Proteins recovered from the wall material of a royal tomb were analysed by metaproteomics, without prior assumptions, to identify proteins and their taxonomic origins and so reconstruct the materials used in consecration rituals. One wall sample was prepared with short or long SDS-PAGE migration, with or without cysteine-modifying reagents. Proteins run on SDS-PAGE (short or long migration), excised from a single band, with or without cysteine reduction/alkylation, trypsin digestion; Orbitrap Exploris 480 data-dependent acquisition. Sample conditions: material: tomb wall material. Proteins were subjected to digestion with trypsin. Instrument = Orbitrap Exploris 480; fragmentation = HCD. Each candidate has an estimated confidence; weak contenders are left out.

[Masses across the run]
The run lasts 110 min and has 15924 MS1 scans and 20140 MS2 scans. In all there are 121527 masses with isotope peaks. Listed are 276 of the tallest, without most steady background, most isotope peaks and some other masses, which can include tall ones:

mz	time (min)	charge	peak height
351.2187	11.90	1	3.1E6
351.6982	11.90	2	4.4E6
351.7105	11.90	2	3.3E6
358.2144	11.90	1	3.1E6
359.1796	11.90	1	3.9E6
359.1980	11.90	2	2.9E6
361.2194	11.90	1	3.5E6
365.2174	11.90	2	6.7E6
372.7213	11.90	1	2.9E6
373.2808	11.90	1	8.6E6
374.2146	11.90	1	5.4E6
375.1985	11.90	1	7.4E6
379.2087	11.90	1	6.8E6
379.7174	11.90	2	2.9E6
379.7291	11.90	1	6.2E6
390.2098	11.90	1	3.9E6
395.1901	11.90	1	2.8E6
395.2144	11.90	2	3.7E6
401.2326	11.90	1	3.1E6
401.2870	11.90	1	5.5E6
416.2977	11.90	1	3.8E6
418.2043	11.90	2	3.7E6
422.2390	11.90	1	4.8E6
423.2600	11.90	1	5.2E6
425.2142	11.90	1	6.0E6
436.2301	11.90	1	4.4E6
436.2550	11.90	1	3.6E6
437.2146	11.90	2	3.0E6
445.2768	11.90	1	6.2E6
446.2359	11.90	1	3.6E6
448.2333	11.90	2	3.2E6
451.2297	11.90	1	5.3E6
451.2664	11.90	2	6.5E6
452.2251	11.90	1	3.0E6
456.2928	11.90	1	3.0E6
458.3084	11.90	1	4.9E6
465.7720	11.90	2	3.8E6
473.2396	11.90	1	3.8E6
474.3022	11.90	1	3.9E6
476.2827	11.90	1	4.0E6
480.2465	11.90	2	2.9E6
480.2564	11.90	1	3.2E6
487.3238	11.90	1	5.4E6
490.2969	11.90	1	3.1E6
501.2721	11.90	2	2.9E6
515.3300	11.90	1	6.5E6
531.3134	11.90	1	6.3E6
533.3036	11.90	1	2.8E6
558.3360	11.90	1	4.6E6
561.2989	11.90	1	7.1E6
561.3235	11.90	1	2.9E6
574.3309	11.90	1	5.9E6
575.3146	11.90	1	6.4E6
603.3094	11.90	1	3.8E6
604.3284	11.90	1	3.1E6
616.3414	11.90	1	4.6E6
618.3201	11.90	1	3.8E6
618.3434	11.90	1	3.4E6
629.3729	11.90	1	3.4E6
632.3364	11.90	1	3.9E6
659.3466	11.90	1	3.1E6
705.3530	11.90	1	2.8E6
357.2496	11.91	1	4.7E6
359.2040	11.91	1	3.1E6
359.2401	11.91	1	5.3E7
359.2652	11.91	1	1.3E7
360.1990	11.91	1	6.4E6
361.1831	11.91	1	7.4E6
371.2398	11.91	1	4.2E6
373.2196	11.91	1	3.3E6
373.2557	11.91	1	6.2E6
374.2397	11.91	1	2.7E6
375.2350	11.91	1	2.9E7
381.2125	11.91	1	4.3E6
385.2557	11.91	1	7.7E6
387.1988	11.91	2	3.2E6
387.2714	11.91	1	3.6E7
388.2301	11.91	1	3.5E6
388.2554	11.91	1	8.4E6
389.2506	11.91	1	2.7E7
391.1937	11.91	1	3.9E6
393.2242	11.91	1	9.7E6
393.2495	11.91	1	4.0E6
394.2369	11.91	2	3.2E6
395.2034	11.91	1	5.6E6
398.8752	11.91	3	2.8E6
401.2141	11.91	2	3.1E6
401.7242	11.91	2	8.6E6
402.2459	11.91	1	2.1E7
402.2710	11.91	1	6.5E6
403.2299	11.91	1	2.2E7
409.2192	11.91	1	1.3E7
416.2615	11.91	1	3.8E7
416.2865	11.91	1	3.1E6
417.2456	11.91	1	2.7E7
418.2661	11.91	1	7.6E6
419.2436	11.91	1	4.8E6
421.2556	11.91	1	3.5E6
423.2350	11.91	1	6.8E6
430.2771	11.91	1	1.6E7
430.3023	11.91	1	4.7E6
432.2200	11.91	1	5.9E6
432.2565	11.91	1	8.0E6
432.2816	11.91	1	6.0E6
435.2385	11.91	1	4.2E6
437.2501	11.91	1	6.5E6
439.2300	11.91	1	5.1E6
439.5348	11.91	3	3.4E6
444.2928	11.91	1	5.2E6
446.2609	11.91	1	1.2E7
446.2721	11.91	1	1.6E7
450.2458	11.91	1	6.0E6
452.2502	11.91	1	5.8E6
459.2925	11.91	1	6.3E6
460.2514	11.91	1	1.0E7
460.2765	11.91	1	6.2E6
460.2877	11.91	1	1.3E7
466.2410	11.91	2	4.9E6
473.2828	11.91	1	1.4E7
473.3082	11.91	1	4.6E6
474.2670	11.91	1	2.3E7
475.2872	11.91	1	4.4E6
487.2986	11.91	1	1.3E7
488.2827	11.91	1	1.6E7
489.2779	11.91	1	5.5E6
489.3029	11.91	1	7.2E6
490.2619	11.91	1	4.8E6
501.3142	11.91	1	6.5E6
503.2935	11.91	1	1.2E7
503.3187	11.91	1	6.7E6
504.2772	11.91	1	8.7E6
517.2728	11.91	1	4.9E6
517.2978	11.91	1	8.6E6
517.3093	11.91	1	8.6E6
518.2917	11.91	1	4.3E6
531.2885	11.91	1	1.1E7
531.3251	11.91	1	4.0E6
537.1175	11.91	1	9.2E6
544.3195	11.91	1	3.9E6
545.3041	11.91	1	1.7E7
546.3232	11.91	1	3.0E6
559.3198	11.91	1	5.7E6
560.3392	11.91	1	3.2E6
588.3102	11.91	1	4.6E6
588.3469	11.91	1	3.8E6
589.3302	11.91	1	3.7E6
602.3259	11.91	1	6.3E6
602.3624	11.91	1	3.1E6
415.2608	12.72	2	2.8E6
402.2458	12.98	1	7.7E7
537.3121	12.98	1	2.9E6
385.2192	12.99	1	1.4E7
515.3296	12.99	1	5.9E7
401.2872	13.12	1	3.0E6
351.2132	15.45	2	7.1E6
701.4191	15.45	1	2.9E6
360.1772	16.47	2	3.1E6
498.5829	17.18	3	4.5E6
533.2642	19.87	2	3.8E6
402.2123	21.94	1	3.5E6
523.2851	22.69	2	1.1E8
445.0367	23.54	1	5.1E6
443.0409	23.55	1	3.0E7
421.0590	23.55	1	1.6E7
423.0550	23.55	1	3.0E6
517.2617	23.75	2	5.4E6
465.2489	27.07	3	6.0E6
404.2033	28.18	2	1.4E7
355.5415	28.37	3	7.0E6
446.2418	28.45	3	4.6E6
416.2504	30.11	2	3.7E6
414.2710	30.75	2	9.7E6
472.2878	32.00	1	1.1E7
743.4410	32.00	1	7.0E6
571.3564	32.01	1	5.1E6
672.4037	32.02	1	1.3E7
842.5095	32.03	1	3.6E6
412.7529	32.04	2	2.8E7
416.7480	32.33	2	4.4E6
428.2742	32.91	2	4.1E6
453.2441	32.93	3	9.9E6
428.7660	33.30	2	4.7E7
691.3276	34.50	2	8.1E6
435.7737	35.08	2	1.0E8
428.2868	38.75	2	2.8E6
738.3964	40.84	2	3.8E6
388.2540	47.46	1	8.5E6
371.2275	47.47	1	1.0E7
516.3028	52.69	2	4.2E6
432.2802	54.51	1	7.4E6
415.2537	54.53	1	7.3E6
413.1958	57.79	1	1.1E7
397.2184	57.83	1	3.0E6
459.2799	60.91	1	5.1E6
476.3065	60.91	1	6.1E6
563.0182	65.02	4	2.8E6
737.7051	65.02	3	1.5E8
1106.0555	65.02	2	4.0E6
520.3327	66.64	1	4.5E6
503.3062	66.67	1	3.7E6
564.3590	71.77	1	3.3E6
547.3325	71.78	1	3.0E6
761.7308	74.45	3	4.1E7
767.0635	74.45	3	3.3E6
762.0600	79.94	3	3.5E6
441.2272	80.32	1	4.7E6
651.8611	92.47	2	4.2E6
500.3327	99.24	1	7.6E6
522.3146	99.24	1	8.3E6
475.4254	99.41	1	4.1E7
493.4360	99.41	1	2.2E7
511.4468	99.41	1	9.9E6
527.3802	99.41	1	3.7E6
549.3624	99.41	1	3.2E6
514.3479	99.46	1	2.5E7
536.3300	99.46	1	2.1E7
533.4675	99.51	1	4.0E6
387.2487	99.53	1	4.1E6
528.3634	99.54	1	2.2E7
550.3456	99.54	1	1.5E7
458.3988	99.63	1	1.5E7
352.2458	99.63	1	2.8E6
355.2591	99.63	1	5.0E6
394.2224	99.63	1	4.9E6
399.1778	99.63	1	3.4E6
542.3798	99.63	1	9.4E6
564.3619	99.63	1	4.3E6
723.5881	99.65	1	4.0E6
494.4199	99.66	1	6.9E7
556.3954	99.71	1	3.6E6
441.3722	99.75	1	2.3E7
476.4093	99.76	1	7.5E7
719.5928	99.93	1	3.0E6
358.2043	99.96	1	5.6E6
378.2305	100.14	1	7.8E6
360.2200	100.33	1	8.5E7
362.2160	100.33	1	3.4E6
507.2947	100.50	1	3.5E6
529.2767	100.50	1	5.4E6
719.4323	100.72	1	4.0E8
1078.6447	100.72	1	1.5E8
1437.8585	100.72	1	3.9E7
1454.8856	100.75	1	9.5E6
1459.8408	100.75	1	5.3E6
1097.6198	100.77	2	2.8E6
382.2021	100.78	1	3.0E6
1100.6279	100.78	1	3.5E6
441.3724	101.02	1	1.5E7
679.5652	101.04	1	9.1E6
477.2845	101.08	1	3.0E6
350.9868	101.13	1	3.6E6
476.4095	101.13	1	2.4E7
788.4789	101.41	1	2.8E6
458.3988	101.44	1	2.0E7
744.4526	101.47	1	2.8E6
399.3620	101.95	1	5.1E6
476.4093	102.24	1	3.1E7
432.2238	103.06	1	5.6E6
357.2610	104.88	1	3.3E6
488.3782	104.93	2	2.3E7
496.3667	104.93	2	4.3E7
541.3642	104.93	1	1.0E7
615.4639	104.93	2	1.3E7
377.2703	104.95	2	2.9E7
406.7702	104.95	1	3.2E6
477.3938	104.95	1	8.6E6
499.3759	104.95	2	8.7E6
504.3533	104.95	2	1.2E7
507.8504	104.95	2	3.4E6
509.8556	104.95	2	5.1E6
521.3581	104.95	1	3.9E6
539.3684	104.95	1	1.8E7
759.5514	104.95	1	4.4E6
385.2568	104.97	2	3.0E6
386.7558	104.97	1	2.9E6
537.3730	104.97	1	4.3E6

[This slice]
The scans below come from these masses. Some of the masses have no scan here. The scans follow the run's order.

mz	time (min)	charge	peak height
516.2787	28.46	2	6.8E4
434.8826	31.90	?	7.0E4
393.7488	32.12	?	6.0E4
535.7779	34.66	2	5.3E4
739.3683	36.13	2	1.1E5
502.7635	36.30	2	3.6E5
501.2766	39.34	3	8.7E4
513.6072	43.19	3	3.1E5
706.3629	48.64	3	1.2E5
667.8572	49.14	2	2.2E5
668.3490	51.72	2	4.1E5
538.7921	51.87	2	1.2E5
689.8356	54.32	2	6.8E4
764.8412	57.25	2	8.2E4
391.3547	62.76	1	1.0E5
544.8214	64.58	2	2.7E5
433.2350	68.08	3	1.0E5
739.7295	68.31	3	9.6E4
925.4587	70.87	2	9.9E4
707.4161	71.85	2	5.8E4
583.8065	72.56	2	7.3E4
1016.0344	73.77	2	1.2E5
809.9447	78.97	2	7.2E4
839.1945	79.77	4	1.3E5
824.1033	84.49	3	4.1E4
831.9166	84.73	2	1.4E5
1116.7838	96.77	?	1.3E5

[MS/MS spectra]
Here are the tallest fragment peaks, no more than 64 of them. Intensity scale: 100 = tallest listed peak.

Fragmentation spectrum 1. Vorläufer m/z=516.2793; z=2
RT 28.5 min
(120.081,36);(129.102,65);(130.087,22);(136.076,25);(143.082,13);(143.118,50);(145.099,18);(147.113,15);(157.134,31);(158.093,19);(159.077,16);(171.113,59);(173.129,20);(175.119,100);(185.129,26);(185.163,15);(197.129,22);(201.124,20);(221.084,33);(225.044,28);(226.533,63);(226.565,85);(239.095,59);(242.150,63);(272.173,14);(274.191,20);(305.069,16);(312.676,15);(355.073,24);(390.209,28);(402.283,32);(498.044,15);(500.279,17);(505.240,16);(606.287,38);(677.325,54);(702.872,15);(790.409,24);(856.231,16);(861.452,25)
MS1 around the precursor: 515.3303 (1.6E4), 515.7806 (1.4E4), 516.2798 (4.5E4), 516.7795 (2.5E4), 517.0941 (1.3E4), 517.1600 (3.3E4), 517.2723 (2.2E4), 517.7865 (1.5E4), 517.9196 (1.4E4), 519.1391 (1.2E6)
Proposed peptide: GIALATDASGR
Confidence in the match: 0.99
Peak labels:
| m/z | ion |
|---|---|
| 143.12 | a2 |
| 158.09 | y1-NH3 |
| 171.11 | b2 |
| 175.12 | y1 |
| 242.15 | b3 |
| 390.21 | y4 |
| 505.24 | y5 |
| 606.29 | y6 |
| 677.33 | y7 |
| 790.41 | y8 |
| 861.45 | y9 |

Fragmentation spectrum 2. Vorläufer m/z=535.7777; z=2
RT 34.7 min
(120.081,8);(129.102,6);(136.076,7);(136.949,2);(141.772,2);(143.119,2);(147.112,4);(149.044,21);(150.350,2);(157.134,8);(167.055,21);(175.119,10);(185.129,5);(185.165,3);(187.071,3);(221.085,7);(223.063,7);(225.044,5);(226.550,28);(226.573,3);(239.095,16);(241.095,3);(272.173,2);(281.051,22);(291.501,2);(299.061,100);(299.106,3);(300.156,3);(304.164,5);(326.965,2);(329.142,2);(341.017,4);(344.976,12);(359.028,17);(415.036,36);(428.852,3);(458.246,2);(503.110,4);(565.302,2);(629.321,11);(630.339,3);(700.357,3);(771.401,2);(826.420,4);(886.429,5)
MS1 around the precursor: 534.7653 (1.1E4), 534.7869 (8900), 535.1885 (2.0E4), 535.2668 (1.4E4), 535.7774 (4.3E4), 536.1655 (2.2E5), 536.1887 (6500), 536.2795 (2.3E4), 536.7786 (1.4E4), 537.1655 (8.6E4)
Proposed peptide: unknown

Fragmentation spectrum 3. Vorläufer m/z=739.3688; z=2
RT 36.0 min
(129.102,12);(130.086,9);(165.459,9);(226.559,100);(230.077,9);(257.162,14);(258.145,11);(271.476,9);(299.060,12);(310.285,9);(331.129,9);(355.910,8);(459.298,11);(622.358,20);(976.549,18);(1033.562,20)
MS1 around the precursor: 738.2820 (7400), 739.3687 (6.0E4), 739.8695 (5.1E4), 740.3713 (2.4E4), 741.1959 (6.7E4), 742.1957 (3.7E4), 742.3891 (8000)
Proposed peptide: GGDTNGPAAVYSIQK
Confidence in the match: 0.90
Peak labels:
| m/z | ion |
|---|---|
| 129.10 | y1-H2O |
| 130.09 | y1-NH3 |
| 230.08 | b3 |
| 257.16 | y2-H2O |
| 258.15 | y2-NH3 |
| 331.13 | b4 |
| 976.55 | y9 |
| 1033.56 | y10 |

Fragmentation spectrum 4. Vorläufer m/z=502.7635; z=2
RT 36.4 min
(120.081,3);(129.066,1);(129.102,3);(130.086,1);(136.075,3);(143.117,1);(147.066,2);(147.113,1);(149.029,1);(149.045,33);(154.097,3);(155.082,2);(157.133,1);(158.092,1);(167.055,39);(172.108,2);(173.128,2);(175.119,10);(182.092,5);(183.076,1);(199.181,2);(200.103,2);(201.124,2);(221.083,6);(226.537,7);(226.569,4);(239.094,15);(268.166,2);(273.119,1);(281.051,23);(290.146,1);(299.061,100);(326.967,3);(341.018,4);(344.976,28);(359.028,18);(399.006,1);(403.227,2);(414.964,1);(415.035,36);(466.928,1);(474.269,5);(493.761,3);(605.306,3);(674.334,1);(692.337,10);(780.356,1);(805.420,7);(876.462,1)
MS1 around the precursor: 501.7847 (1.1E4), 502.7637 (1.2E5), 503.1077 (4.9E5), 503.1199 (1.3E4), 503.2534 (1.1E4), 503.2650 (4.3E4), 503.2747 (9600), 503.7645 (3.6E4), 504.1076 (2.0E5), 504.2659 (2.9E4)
Proposed peptide: QAISMALDR
Confidence in the match: 0.90
Peak labels:
| m/z | ion |
|---|---|
| 158.09 | y1-NH3 |
| 172.11 | a2 |
| 175.12 | y1 |
| 182.09 | b2-H2O |
| 183.08 | b2-NH3 |
| 200.10 | b2 |
| 273.12 | y2-NH3 |
| 290.15 | y2 |
| 403.23 | y3 |
| 474.27 | y4 |
| 493.76 | p-H2O 2+ |
| 605.31 | y5 |
| 674.33 | y6-H2O |
| 692.34 | y6 |
| 805.42 | y7 |
| 876.46 | y8 |

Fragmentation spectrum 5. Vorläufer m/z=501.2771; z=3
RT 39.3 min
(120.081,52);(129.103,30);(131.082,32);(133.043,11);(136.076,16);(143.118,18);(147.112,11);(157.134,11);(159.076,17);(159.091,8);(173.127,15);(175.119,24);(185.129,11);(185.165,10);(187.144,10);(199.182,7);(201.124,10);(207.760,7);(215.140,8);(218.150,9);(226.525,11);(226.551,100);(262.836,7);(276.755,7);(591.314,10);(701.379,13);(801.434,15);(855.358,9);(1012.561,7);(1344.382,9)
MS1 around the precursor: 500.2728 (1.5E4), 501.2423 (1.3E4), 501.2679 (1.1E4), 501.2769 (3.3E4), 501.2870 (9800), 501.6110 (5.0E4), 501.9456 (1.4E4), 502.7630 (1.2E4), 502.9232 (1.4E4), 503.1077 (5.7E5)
Proposed peptide: SAC(cam)IRIPLTGTNAK
Confidence in the match: 0.90
Peak labels:
| m/z | ion |
|---|---|
| 129.10 | y1-H2O |
| 131.08 | a2 |
| 133.04 | C(cam) immonium |
| 147.11 | y1 |
| 159.08 | b2 |
| 201.12 | y2-NH3 |
| 218.15 | y2 |
| 591.31 | y6 |
| 701.38 | b6 |
| 1012.56 | b9 |

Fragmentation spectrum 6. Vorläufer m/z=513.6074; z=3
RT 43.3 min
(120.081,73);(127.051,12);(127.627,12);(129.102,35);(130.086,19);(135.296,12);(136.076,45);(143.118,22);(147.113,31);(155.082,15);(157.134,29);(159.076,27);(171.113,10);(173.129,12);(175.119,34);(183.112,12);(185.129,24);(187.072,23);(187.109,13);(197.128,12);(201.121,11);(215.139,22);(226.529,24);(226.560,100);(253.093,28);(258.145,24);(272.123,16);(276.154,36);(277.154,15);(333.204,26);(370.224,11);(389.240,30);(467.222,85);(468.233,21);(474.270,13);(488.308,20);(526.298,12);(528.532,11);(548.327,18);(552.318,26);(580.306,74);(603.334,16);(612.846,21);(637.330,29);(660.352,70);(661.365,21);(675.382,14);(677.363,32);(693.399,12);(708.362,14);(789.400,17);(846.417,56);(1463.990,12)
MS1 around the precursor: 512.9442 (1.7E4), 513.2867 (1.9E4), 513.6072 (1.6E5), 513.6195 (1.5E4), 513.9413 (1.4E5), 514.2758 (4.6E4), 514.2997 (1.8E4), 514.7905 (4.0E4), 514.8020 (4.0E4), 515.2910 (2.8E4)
Proposed peptide: no peptide assigned

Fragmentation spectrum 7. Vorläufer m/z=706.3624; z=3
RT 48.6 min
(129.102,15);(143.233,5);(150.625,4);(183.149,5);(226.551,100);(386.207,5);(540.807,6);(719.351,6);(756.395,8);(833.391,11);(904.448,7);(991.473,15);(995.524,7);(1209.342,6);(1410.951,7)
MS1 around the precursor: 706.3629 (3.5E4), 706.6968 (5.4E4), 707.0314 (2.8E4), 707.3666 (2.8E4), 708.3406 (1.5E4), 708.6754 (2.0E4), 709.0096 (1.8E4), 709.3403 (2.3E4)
Proposed peptide: DAKEIAQVGTISANGDETIGK
Confidence in the match: 0.90
Peak labels:
| m/z | ion |
|---|---|
| 129.10 | y1-H2O |
| 386.21 | int. QVGT |
| 719.35 | y7 |
| 756.40 | b7 |
| 833.39 | y8 |
| 904.45 | y9 |
| 991.47 | y10 |
| 995.52 | b10-H2O |

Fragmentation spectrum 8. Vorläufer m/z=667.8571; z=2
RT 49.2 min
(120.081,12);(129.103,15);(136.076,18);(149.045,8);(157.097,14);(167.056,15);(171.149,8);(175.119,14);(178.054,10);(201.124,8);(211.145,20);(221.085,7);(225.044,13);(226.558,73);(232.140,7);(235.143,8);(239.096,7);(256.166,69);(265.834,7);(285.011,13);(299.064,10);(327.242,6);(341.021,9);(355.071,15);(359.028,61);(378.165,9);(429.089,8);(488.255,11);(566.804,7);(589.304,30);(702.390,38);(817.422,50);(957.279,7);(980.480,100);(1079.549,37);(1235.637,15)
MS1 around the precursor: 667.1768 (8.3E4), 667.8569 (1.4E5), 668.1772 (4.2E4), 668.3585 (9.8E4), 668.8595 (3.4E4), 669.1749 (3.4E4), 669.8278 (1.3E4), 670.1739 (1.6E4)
Proposed peptide: VGVVYDITQQGR
Confidence in the match: 0.99
Peak labels:
| m/z | ion |
|---|---|
| 129.10 | a2 |
| 136.08 | Y immonium |
| 157.10 | b2 |
| 175.12 | y1 |
| 232.14 | y2 |
| 256.17 | b3 |
| 378.17 | int. VYD |
| 488.26 | y4 |
| 589.30 | y5 |
| 702.39 | y6 |
| 817.42 | y7 |
| 980.48 | y8 |
| 1079.55 | y9 |
| 1235.64 | y11 |

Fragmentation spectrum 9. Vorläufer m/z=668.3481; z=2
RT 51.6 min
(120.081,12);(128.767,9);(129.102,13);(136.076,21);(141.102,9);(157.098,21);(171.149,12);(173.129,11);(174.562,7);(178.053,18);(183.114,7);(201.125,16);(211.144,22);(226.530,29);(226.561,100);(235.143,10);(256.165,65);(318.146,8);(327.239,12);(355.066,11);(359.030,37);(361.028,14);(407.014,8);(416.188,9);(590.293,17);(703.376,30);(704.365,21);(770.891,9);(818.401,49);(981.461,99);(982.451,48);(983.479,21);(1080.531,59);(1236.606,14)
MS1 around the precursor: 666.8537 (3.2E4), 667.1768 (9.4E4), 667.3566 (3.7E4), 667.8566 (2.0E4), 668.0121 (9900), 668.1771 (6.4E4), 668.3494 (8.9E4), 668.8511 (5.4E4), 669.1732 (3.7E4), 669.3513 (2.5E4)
Proposed peptide: VGVVYDITQ(deam)QGR
Confidence in the match: 0.50
Competing matches: VGVVYDITQQ(deam)GR (0.45)
Peak labels for the first candidate:
| m/z | ion |
|---|---|
| 129.10 | a2 |
| 136.08 | Y immonium |
| 157.10 | b2 |
| 256.17 | b3 |
| 590.29 | y5 |
| 703.38 | y6 |
| 818.40 | y7 |
| 981.46 | y8 |
| 1080.53 | y9 |
| 1236.61 | y11 |

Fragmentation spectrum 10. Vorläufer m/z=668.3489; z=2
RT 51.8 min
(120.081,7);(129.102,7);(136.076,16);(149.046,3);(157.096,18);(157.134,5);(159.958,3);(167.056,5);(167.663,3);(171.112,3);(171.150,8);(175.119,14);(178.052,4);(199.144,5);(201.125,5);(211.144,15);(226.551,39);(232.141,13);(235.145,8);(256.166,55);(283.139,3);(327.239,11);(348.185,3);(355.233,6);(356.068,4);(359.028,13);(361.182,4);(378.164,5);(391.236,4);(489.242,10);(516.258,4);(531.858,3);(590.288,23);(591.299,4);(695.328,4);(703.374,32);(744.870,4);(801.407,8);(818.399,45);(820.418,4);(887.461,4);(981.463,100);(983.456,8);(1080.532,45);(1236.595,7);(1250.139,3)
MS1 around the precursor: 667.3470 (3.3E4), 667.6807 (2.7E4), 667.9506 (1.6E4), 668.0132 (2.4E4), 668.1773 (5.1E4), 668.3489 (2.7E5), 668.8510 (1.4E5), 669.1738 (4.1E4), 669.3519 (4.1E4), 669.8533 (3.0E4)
Against scan 8, this peptide measures about 0.98 Da heavier. Shared peaks include scan 8's b2, b3, y1 and y2. Moved by the same mass: that scan's y4 to 489.24, y5 to 590.29, y6 to 703.37, y7 to 818.40, y8 to 981.46.
Proposed peptide: VGVVYDITQQ(deam)GR
Confidence in the match: 0.95
Peak labels:
| m/z | ion |
|---|---|
| 129.10 | a2 |
| 136.08 | Y immonium |
| 157.10 | b2 |
| 171.15 | int. VV-CO |
| 175.12 | y1 |
| 199.14 | int. VV |
| 232.14 | y2 |
| 256.17 | b3 |
| 327.24 | a4 |
| 355.23 | b4 |
| 361.18 | y3 |
| 378.16 | int. VYD |
| 489.24 | y4 |
| 590.29 | y5 |
| 703.37 | y6 |
| 818.40 | y7 |
| 981.46 | y8 |
| 1080.53 | y9 |

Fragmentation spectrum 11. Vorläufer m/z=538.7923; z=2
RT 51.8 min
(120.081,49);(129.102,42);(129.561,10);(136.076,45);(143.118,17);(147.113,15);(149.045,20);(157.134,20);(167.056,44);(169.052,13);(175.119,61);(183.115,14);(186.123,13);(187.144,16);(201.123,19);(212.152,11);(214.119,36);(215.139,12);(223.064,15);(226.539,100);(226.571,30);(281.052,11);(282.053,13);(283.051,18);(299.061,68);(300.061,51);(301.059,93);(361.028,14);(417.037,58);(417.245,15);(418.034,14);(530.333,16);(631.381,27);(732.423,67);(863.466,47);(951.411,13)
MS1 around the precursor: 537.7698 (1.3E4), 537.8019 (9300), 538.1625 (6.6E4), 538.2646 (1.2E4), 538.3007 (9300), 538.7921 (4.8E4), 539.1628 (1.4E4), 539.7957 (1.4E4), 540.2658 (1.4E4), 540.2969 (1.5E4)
Proposed peptide: GGVMTTLIER
Confidence in the match: 0.98
Peak labels:
| m/z | ion |
|---|---|
| 175.12 | y1 |
| 186.12 | a3 |
| 214.12 | b3 |
| 417.25 | y3 |
| 530.33 | y4 |
| 631.38 | y5 |
| 732.42 | y6 |
| 863.47 | y7 |

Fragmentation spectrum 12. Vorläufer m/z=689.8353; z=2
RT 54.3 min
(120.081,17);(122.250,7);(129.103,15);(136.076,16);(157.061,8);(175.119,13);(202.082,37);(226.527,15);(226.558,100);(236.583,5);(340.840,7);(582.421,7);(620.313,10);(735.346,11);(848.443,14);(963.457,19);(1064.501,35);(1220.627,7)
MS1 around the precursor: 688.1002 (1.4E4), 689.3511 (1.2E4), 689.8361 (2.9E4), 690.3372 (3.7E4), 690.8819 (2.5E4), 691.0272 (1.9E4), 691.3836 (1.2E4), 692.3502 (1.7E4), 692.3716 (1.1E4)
Proposed peptide: SNITDLDAC(cam)ITR
Confidence in the match: 0.99
Peak labels:
| m/z | ion |
|---|---|
| 175.12 | y1 |
| 202.08 | b2 |
| 620.31 | y5 |
| 735.35 | y6 |
| 848.44 | y7 |
| 963.46 | y8 |
| 1064.50 | y9 |

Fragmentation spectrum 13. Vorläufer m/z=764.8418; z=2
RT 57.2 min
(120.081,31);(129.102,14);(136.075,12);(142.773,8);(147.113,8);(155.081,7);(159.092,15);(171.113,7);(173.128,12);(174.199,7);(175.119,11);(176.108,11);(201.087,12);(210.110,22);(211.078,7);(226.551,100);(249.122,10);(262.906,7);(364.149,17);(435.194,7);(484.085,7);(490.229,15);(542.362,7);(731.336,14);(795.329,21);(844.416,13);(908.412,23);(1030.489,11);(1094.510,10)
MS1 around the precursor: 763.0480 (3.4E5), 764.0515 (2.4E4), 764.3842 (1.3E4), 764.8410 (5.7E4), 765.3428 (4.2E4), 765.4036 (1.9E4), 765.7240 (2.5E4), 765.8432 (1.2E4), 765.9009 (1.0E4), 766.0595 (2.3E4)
Proposed peptide: FTDAWLSM(ox)AGNGDK
Confidence in the match: 0.99
Peak labels:
| m/z | ion |
|---|---|
| 120.08 | F immonium |
| 129.10 | y1-H2O |
| 147.11 | y1 |
| 159.09 | W immonium |
| 249.12 | b2 |
| 364.15 | b3 |
| 435.19 | b4 |
| 490.23 | y5 |
| 731.34 | y8-CH4SO |
| 795.33 | y8 |
| 844.42 | y9-CH4SO |
| 908.41 | y9 |
| 1030.49 | y10-CH4SO |
| 1094.51 | y10 |

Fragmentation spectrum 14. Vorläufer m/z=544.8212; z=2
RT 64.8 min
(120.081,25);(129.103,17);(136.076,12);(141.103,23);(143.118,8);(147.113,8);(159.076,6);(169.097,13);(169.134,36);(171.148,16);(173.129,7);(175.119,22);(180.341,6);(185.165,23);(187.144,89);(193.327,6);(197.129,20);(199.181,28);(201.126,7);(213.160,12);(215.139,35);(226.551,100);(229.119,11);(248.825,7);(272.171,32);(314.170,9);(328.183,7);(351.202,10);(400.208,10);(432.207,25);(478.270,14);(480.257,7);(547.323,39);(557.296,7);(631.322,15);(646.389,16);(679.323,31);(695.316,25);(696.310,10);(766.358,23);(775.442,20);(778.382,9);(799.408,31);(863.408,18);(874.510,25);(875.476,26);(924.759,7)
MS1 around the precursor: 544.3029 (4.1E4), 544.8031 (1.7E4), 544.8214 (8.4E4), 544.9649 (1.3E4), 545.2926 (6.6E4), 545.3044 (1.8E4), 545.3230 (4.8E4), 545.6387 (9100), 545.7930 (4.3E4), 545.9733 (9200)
Proposed peptide: TLVEVPVGFK
Confidence in the match: 0.99
Peak labels:
| m/z | ion |
|---|---|
| 120.08 | F immonium |
| 129.10 | y1-H2O |
| 147.11 | y1 |
| 187.14 | a2 |
| 197.13 | b2-H2O |
| 215.14 | b2 |
| 351.20 | y3 |
| 547.32 | y5 |
| 646.39 | y6 |
| 874.51 | y8 |

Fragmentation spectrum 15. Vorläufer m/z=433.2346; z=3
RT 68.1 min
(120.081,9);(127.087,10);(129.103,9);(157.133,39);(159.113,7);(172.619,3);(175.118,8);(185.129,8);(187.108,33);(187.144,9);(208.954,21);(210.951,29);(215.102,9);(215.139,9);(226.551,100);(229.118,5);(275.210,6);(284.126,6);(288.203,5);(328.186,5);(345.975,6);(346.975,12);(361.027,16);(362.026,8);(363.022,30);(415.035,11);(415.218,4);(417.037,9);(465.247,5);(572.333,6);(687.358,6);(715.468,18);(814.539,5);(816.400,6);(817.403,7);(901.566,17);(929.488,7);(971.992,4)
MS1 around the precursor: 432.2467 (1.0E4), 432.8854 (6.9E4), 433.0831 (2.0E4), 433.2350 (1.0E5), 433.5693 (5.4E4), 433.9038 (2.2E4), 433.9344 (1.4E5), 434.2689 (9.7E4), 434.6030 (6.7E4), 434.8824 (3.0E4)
Proposed peptide: GPTLLEDFHLR
Confidence in the match: 0.90
Peak labels:
| m/z | ion |
|---|---|
| 120.08 | F immonium |
| 127.09 | a2 |
| 175.12 | y1 |
| 288.20 | y2 |
| 465.25 | y7 2+ |
| 572.33 | y4 |
| 687.36 | y5 |
| 816.40 | y6 |
| 817.40 | y6 iso1 |
| 929.49 | y7 |

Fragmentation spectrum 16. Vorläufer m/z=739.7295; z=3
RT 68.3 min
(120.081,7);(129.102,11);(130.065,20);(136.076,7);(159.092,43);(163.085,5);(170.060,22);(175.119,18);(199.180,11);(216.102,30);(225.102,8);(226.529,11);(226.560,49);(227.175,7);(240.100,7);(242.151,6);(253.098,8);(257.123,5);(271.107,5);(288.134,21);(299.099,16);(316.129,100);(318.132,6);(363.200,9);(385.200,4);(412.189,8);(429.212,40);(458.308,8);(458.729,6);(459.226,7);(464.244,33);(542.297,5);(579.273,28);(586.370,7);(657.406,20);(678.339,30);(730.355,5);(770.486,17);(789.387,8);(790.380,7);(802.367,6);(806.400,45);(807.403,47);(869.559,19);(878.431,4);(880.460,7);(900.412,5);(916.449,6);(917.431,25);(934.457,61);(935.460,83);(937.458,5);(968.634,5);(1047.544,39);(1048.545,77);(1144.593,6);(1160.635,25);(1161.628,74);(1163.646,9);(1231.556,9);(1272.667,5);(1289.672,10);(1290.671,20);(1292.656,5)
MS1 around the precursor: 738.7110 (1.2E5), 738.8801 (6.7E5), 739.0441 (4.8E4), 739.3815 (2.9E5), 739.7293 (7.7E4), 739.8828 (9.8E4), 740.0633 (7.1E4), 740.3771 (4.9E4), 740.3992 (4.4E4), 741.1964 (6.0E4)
Proposed peptide: KTDDVAGDGTTTSVVLAQALVR
Confidence in the match: 0.90
Peak labels:
| m/z | ion |
|---|---|
| 175.12 | y1 |
| 458.31 | y4 |
| 586.37 | y5 |
| 657.41 | y6 |
| 770.49 | y7 |
| 802.37 | b8 |
| 807.40 | b17-H2O 2+ |
| 869.56 | y8 |
| 968.63 | y9 |
| 1231.56 | b13-H2O |

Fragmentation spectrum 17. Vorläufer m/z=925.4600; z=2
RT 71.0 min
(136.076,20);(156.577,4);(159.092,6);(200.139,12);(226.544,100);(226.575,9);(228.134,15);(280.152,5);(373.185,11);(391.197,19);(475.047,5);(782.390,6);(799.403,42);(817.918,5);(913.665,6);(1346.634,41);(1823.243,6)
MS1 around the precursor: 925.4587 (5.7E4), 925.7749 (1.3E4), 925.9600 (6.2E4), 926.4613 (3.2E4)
Proposed peptide: LNYIDAQDNVISLEDK
Confidence in the match: 0.60
Peak labels:
| m/z | ion |
|---|---|
| 136.08 | Y immonium |
| 200.14 | a2 |
| 228.13 | b2 |
| 373.19 | b3-H2O |
| 391.20 | b3 |
| 1346.63 | b12 |

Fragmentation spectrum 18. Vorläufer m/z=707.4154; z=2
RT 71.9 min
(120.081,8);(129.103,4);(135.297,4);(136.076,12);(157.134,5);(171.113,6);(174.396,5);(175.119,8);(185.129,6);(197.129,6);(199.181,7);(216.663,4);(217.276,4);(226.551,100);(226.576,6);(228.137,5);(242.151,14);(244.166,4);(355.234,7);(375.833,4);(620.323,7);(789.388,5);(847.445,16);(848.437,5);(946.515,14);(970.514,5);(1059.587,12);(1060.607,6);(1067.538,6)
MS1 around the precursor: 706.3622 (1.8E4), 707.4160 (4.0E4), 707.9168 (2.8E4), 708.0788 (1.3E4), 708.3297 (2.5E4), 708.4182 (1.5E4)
Proposed peptide: IGAILVNINPAYR
Confidence in the match: 0.50
Competing matches: LGAILVNINPAYR (0.50)
Peak labels for the first candidate:
| m/z | ion |
|---|---|
| 136.08 | Y immonium |
| 171.11 | b2 |
| 175.12 | y1 |
| 242.15 | b3 |
| 355.23 | b4 |
| 620.32 | y5 |
| 847.45 | y7 |
| 946.52 | y8 |
| 1059.59 | y9 |

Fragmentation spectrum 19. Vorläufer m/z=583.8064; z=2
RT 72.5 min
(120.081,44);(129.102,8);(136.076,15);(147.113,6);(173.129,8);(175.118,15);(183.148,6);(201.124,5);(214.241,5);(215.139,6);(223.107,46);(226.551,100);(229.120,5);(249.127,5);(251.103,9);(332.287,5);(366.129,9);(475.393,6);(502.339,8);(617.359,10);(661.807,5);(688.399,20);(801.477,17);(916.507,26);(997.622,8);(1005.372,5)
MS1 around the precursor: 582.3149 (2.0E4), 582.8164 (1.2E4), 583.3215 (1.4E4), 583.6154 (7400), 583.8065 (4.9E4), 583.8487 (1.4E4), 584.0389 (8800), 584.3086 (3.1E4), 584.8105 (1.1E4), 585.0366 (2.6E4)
Proposed peptide: SYDLADLTLR
Confidence in the match: 0.99
Peak labels:
| m/z | ion |
|---|---|
| 136.08 | Y immonium |
| 175.12 | y1 |
| 201.12 | int. DL-CO |
| 215.14 | int. LT |
| 223.11 | a2 |
| 229.12 | int. DL |
| 251.10 | b2 |
| 366.13 | b3 |
| 502.34 | y4 |
| 617.36 | y5 |
| 688.40 | y6 |
| 801.48 | y7 |
| 916.51 | y8 |

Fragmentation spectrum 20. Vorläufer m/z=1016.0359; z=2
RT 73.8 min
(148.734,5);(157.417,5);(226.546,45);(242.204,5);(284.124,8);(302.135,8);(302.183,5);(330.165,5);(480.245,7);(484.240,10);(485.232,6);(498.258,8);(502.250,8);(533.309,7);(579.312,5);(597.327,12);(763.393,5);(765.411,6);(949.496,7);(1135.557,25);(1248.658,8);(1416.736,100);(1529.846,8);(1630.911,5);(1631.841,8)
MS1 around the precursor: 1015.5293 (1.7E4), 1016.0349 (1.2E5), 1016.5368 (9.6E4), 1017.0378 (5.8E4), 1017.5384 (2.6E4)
Proposed peptide: ATEVTLPALGESVTEGTVTR
Confidence in the match: 0.90
Peak labels:
| m/z | ion |
|---|---|
| 284.12 | b3-H2O |
| 302.14 | b3 |
| 330.17 | int. TEV |
| 484.24 | b5-H2O |
| 502.25 | b5 |
| 533.31 | y5 |
| 597.33 | b6-H2O |
| 763.39 | y7 |
| 765.41 | y15 2+ |
| 949.50 | y9 |
| 1135.56 | y11 |
| 1248.66 | y12 |
| 1416.74 | y14 |
| 1529.85 | y15 |

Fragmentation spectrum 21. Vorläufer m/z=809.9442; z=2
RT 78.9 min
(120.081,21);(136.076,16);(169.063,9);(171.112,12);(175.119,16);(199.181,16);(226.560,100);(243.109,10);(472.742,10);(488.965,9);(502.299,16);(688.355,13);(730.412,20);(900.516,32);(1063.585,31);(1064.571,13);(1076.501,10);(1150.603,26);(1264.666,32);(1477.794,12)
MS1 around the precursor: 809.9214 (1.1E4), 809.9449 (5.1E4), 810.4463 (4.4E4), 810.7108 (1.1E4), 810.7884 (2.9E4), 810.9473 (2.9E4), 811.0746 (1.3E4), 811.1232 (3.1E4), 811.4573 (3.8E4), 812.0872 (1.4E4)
Proposed peptide: ILQNSYGILDEVVR
Confidence in the match: 0.99
Peak labels:
| m/z | ion |
|---|---|
| 136.08 | Y immonium |
| 171.11 | int. GI |
| 175.12 | y1 |
| 199.18 | a2 |
| 243.11 | int. QN |
| 502.30 | y4 |
| 688.36 | y12-NH3 2+ |
| 730.41 | y6 |
| 900.52 | y8 |
| 1063.59 | y9 |
| 1150.60 | y10 |
| 1264.67 | y11 |

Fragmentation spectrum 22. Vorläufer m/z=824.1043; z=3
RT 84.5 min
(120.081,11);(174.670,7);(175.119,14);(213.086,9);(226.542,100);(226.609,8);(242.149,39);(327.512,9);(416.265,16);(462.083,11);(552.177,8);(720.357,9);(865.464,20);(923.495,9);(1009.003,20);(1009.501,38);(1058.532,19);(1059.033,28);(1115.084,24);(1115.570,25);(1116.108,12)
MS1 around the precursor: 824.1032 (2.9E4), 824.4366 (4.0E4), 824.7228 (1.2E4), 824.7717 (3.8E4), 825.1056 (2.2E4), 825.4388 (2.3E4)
Proposed peptide: LQIVGDDLFVTNPERLEDGIAR
Confidence in the match: 0.90
Peak labels:
| m/z | ion |
|---|---|
| 120.08 | F immonium |
| 175.12 | y1 |
| 242.15 | b2 |
| 416.27 | y4 |
| 865.46 | y15 2+ |
| 1009.00 | y18 2+ |
| 1009.50 | y18 2+ iso1 |
| 1058.53 | y19 2+ |
| 1059.03 | y19 2+ iso1 |
| 1115.08 | y20 2+ |

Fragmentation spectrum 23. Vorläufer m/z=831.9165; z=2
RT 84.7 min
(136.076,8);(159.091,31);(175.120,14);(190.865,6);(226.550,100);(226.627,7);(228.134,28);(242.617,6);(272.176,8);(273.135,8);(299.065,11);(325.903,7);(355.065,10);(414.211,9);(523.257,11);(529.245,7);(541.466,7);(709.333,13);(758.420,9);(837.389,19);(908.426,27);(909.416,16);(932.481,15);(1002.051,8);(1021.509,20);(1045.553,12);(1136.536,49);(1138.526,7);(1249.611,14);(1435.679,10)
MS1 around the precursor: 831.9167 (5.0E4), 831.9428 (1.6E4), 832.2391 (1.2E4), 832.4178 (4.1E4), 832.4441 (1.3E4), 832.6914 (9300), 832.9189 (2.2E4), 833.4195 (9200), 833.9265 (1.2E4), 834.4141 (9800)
Proposed peptide: INWIDLAQADYNAR
Confidence in the match: 0.99
Peak labels:
| m/z | ion |
|---|---|
| 136.08 | Y immonium |
| 159.09 | W immonium |
| 175.12 | y1 |
| 228.13 | b2 |
| 414.21 | b3 |
| 523.26 | y4 |
| 529.25 | int. NWID |
| 709.33 | y6 |
| 837.39 | y7 |
| 908.43 | y8 |
| 1021.51 | y9 |
| 1136.54 | y10 |
| 1249.61 | y11 |
| 1435.68 | y12 |

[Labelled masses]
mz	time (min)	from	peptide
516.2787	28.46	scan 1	GIALATDASGR
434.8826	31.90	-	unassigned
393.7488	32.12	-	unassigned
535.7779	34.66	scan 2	unassigned
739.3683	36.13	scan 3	GGDTNGPAAVYSIQK
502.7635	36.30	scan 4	QAISMALDR
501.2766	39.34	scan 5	SAC(cam)IRIPLTGTNAK
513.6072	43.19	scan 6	unassigned
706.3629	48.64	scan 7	DAKEIAQVGTISANGDETIGK
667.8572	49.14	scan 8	VGVVYDITQQGR
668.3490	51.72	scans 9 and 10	VGVVYDITQQ(deam)GR
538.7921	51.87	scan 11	GGVMTTLIER
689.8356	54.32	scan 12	SNITDLDAC(cam)ITR
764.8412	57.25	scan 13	FTDAWLSM(ox)AGNGDK
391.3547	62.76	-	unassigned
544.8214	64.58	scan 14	TLVEVPVGFK
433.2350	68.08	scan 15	GPTLLEDFHLR
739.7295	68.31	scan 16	KTDDVAGDGTTTSVVLAQALVR
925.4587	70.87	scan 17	LNYIDAQDNVISLEDK (uncertain)
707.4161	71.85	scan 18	IGAILVNINPAYR (I or L uncertain)
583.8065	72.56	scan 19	SYDLADLTLR
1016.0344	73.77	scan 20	ATEVTLPALGESVTEGTVTR
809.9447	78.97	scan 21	ILQNSYGILDEVVR
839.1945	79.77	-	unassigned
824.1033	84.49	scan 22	LQIVGDDLFVTNPERLEDGIAR
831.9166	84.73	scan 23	INWIDLAQADYNAR
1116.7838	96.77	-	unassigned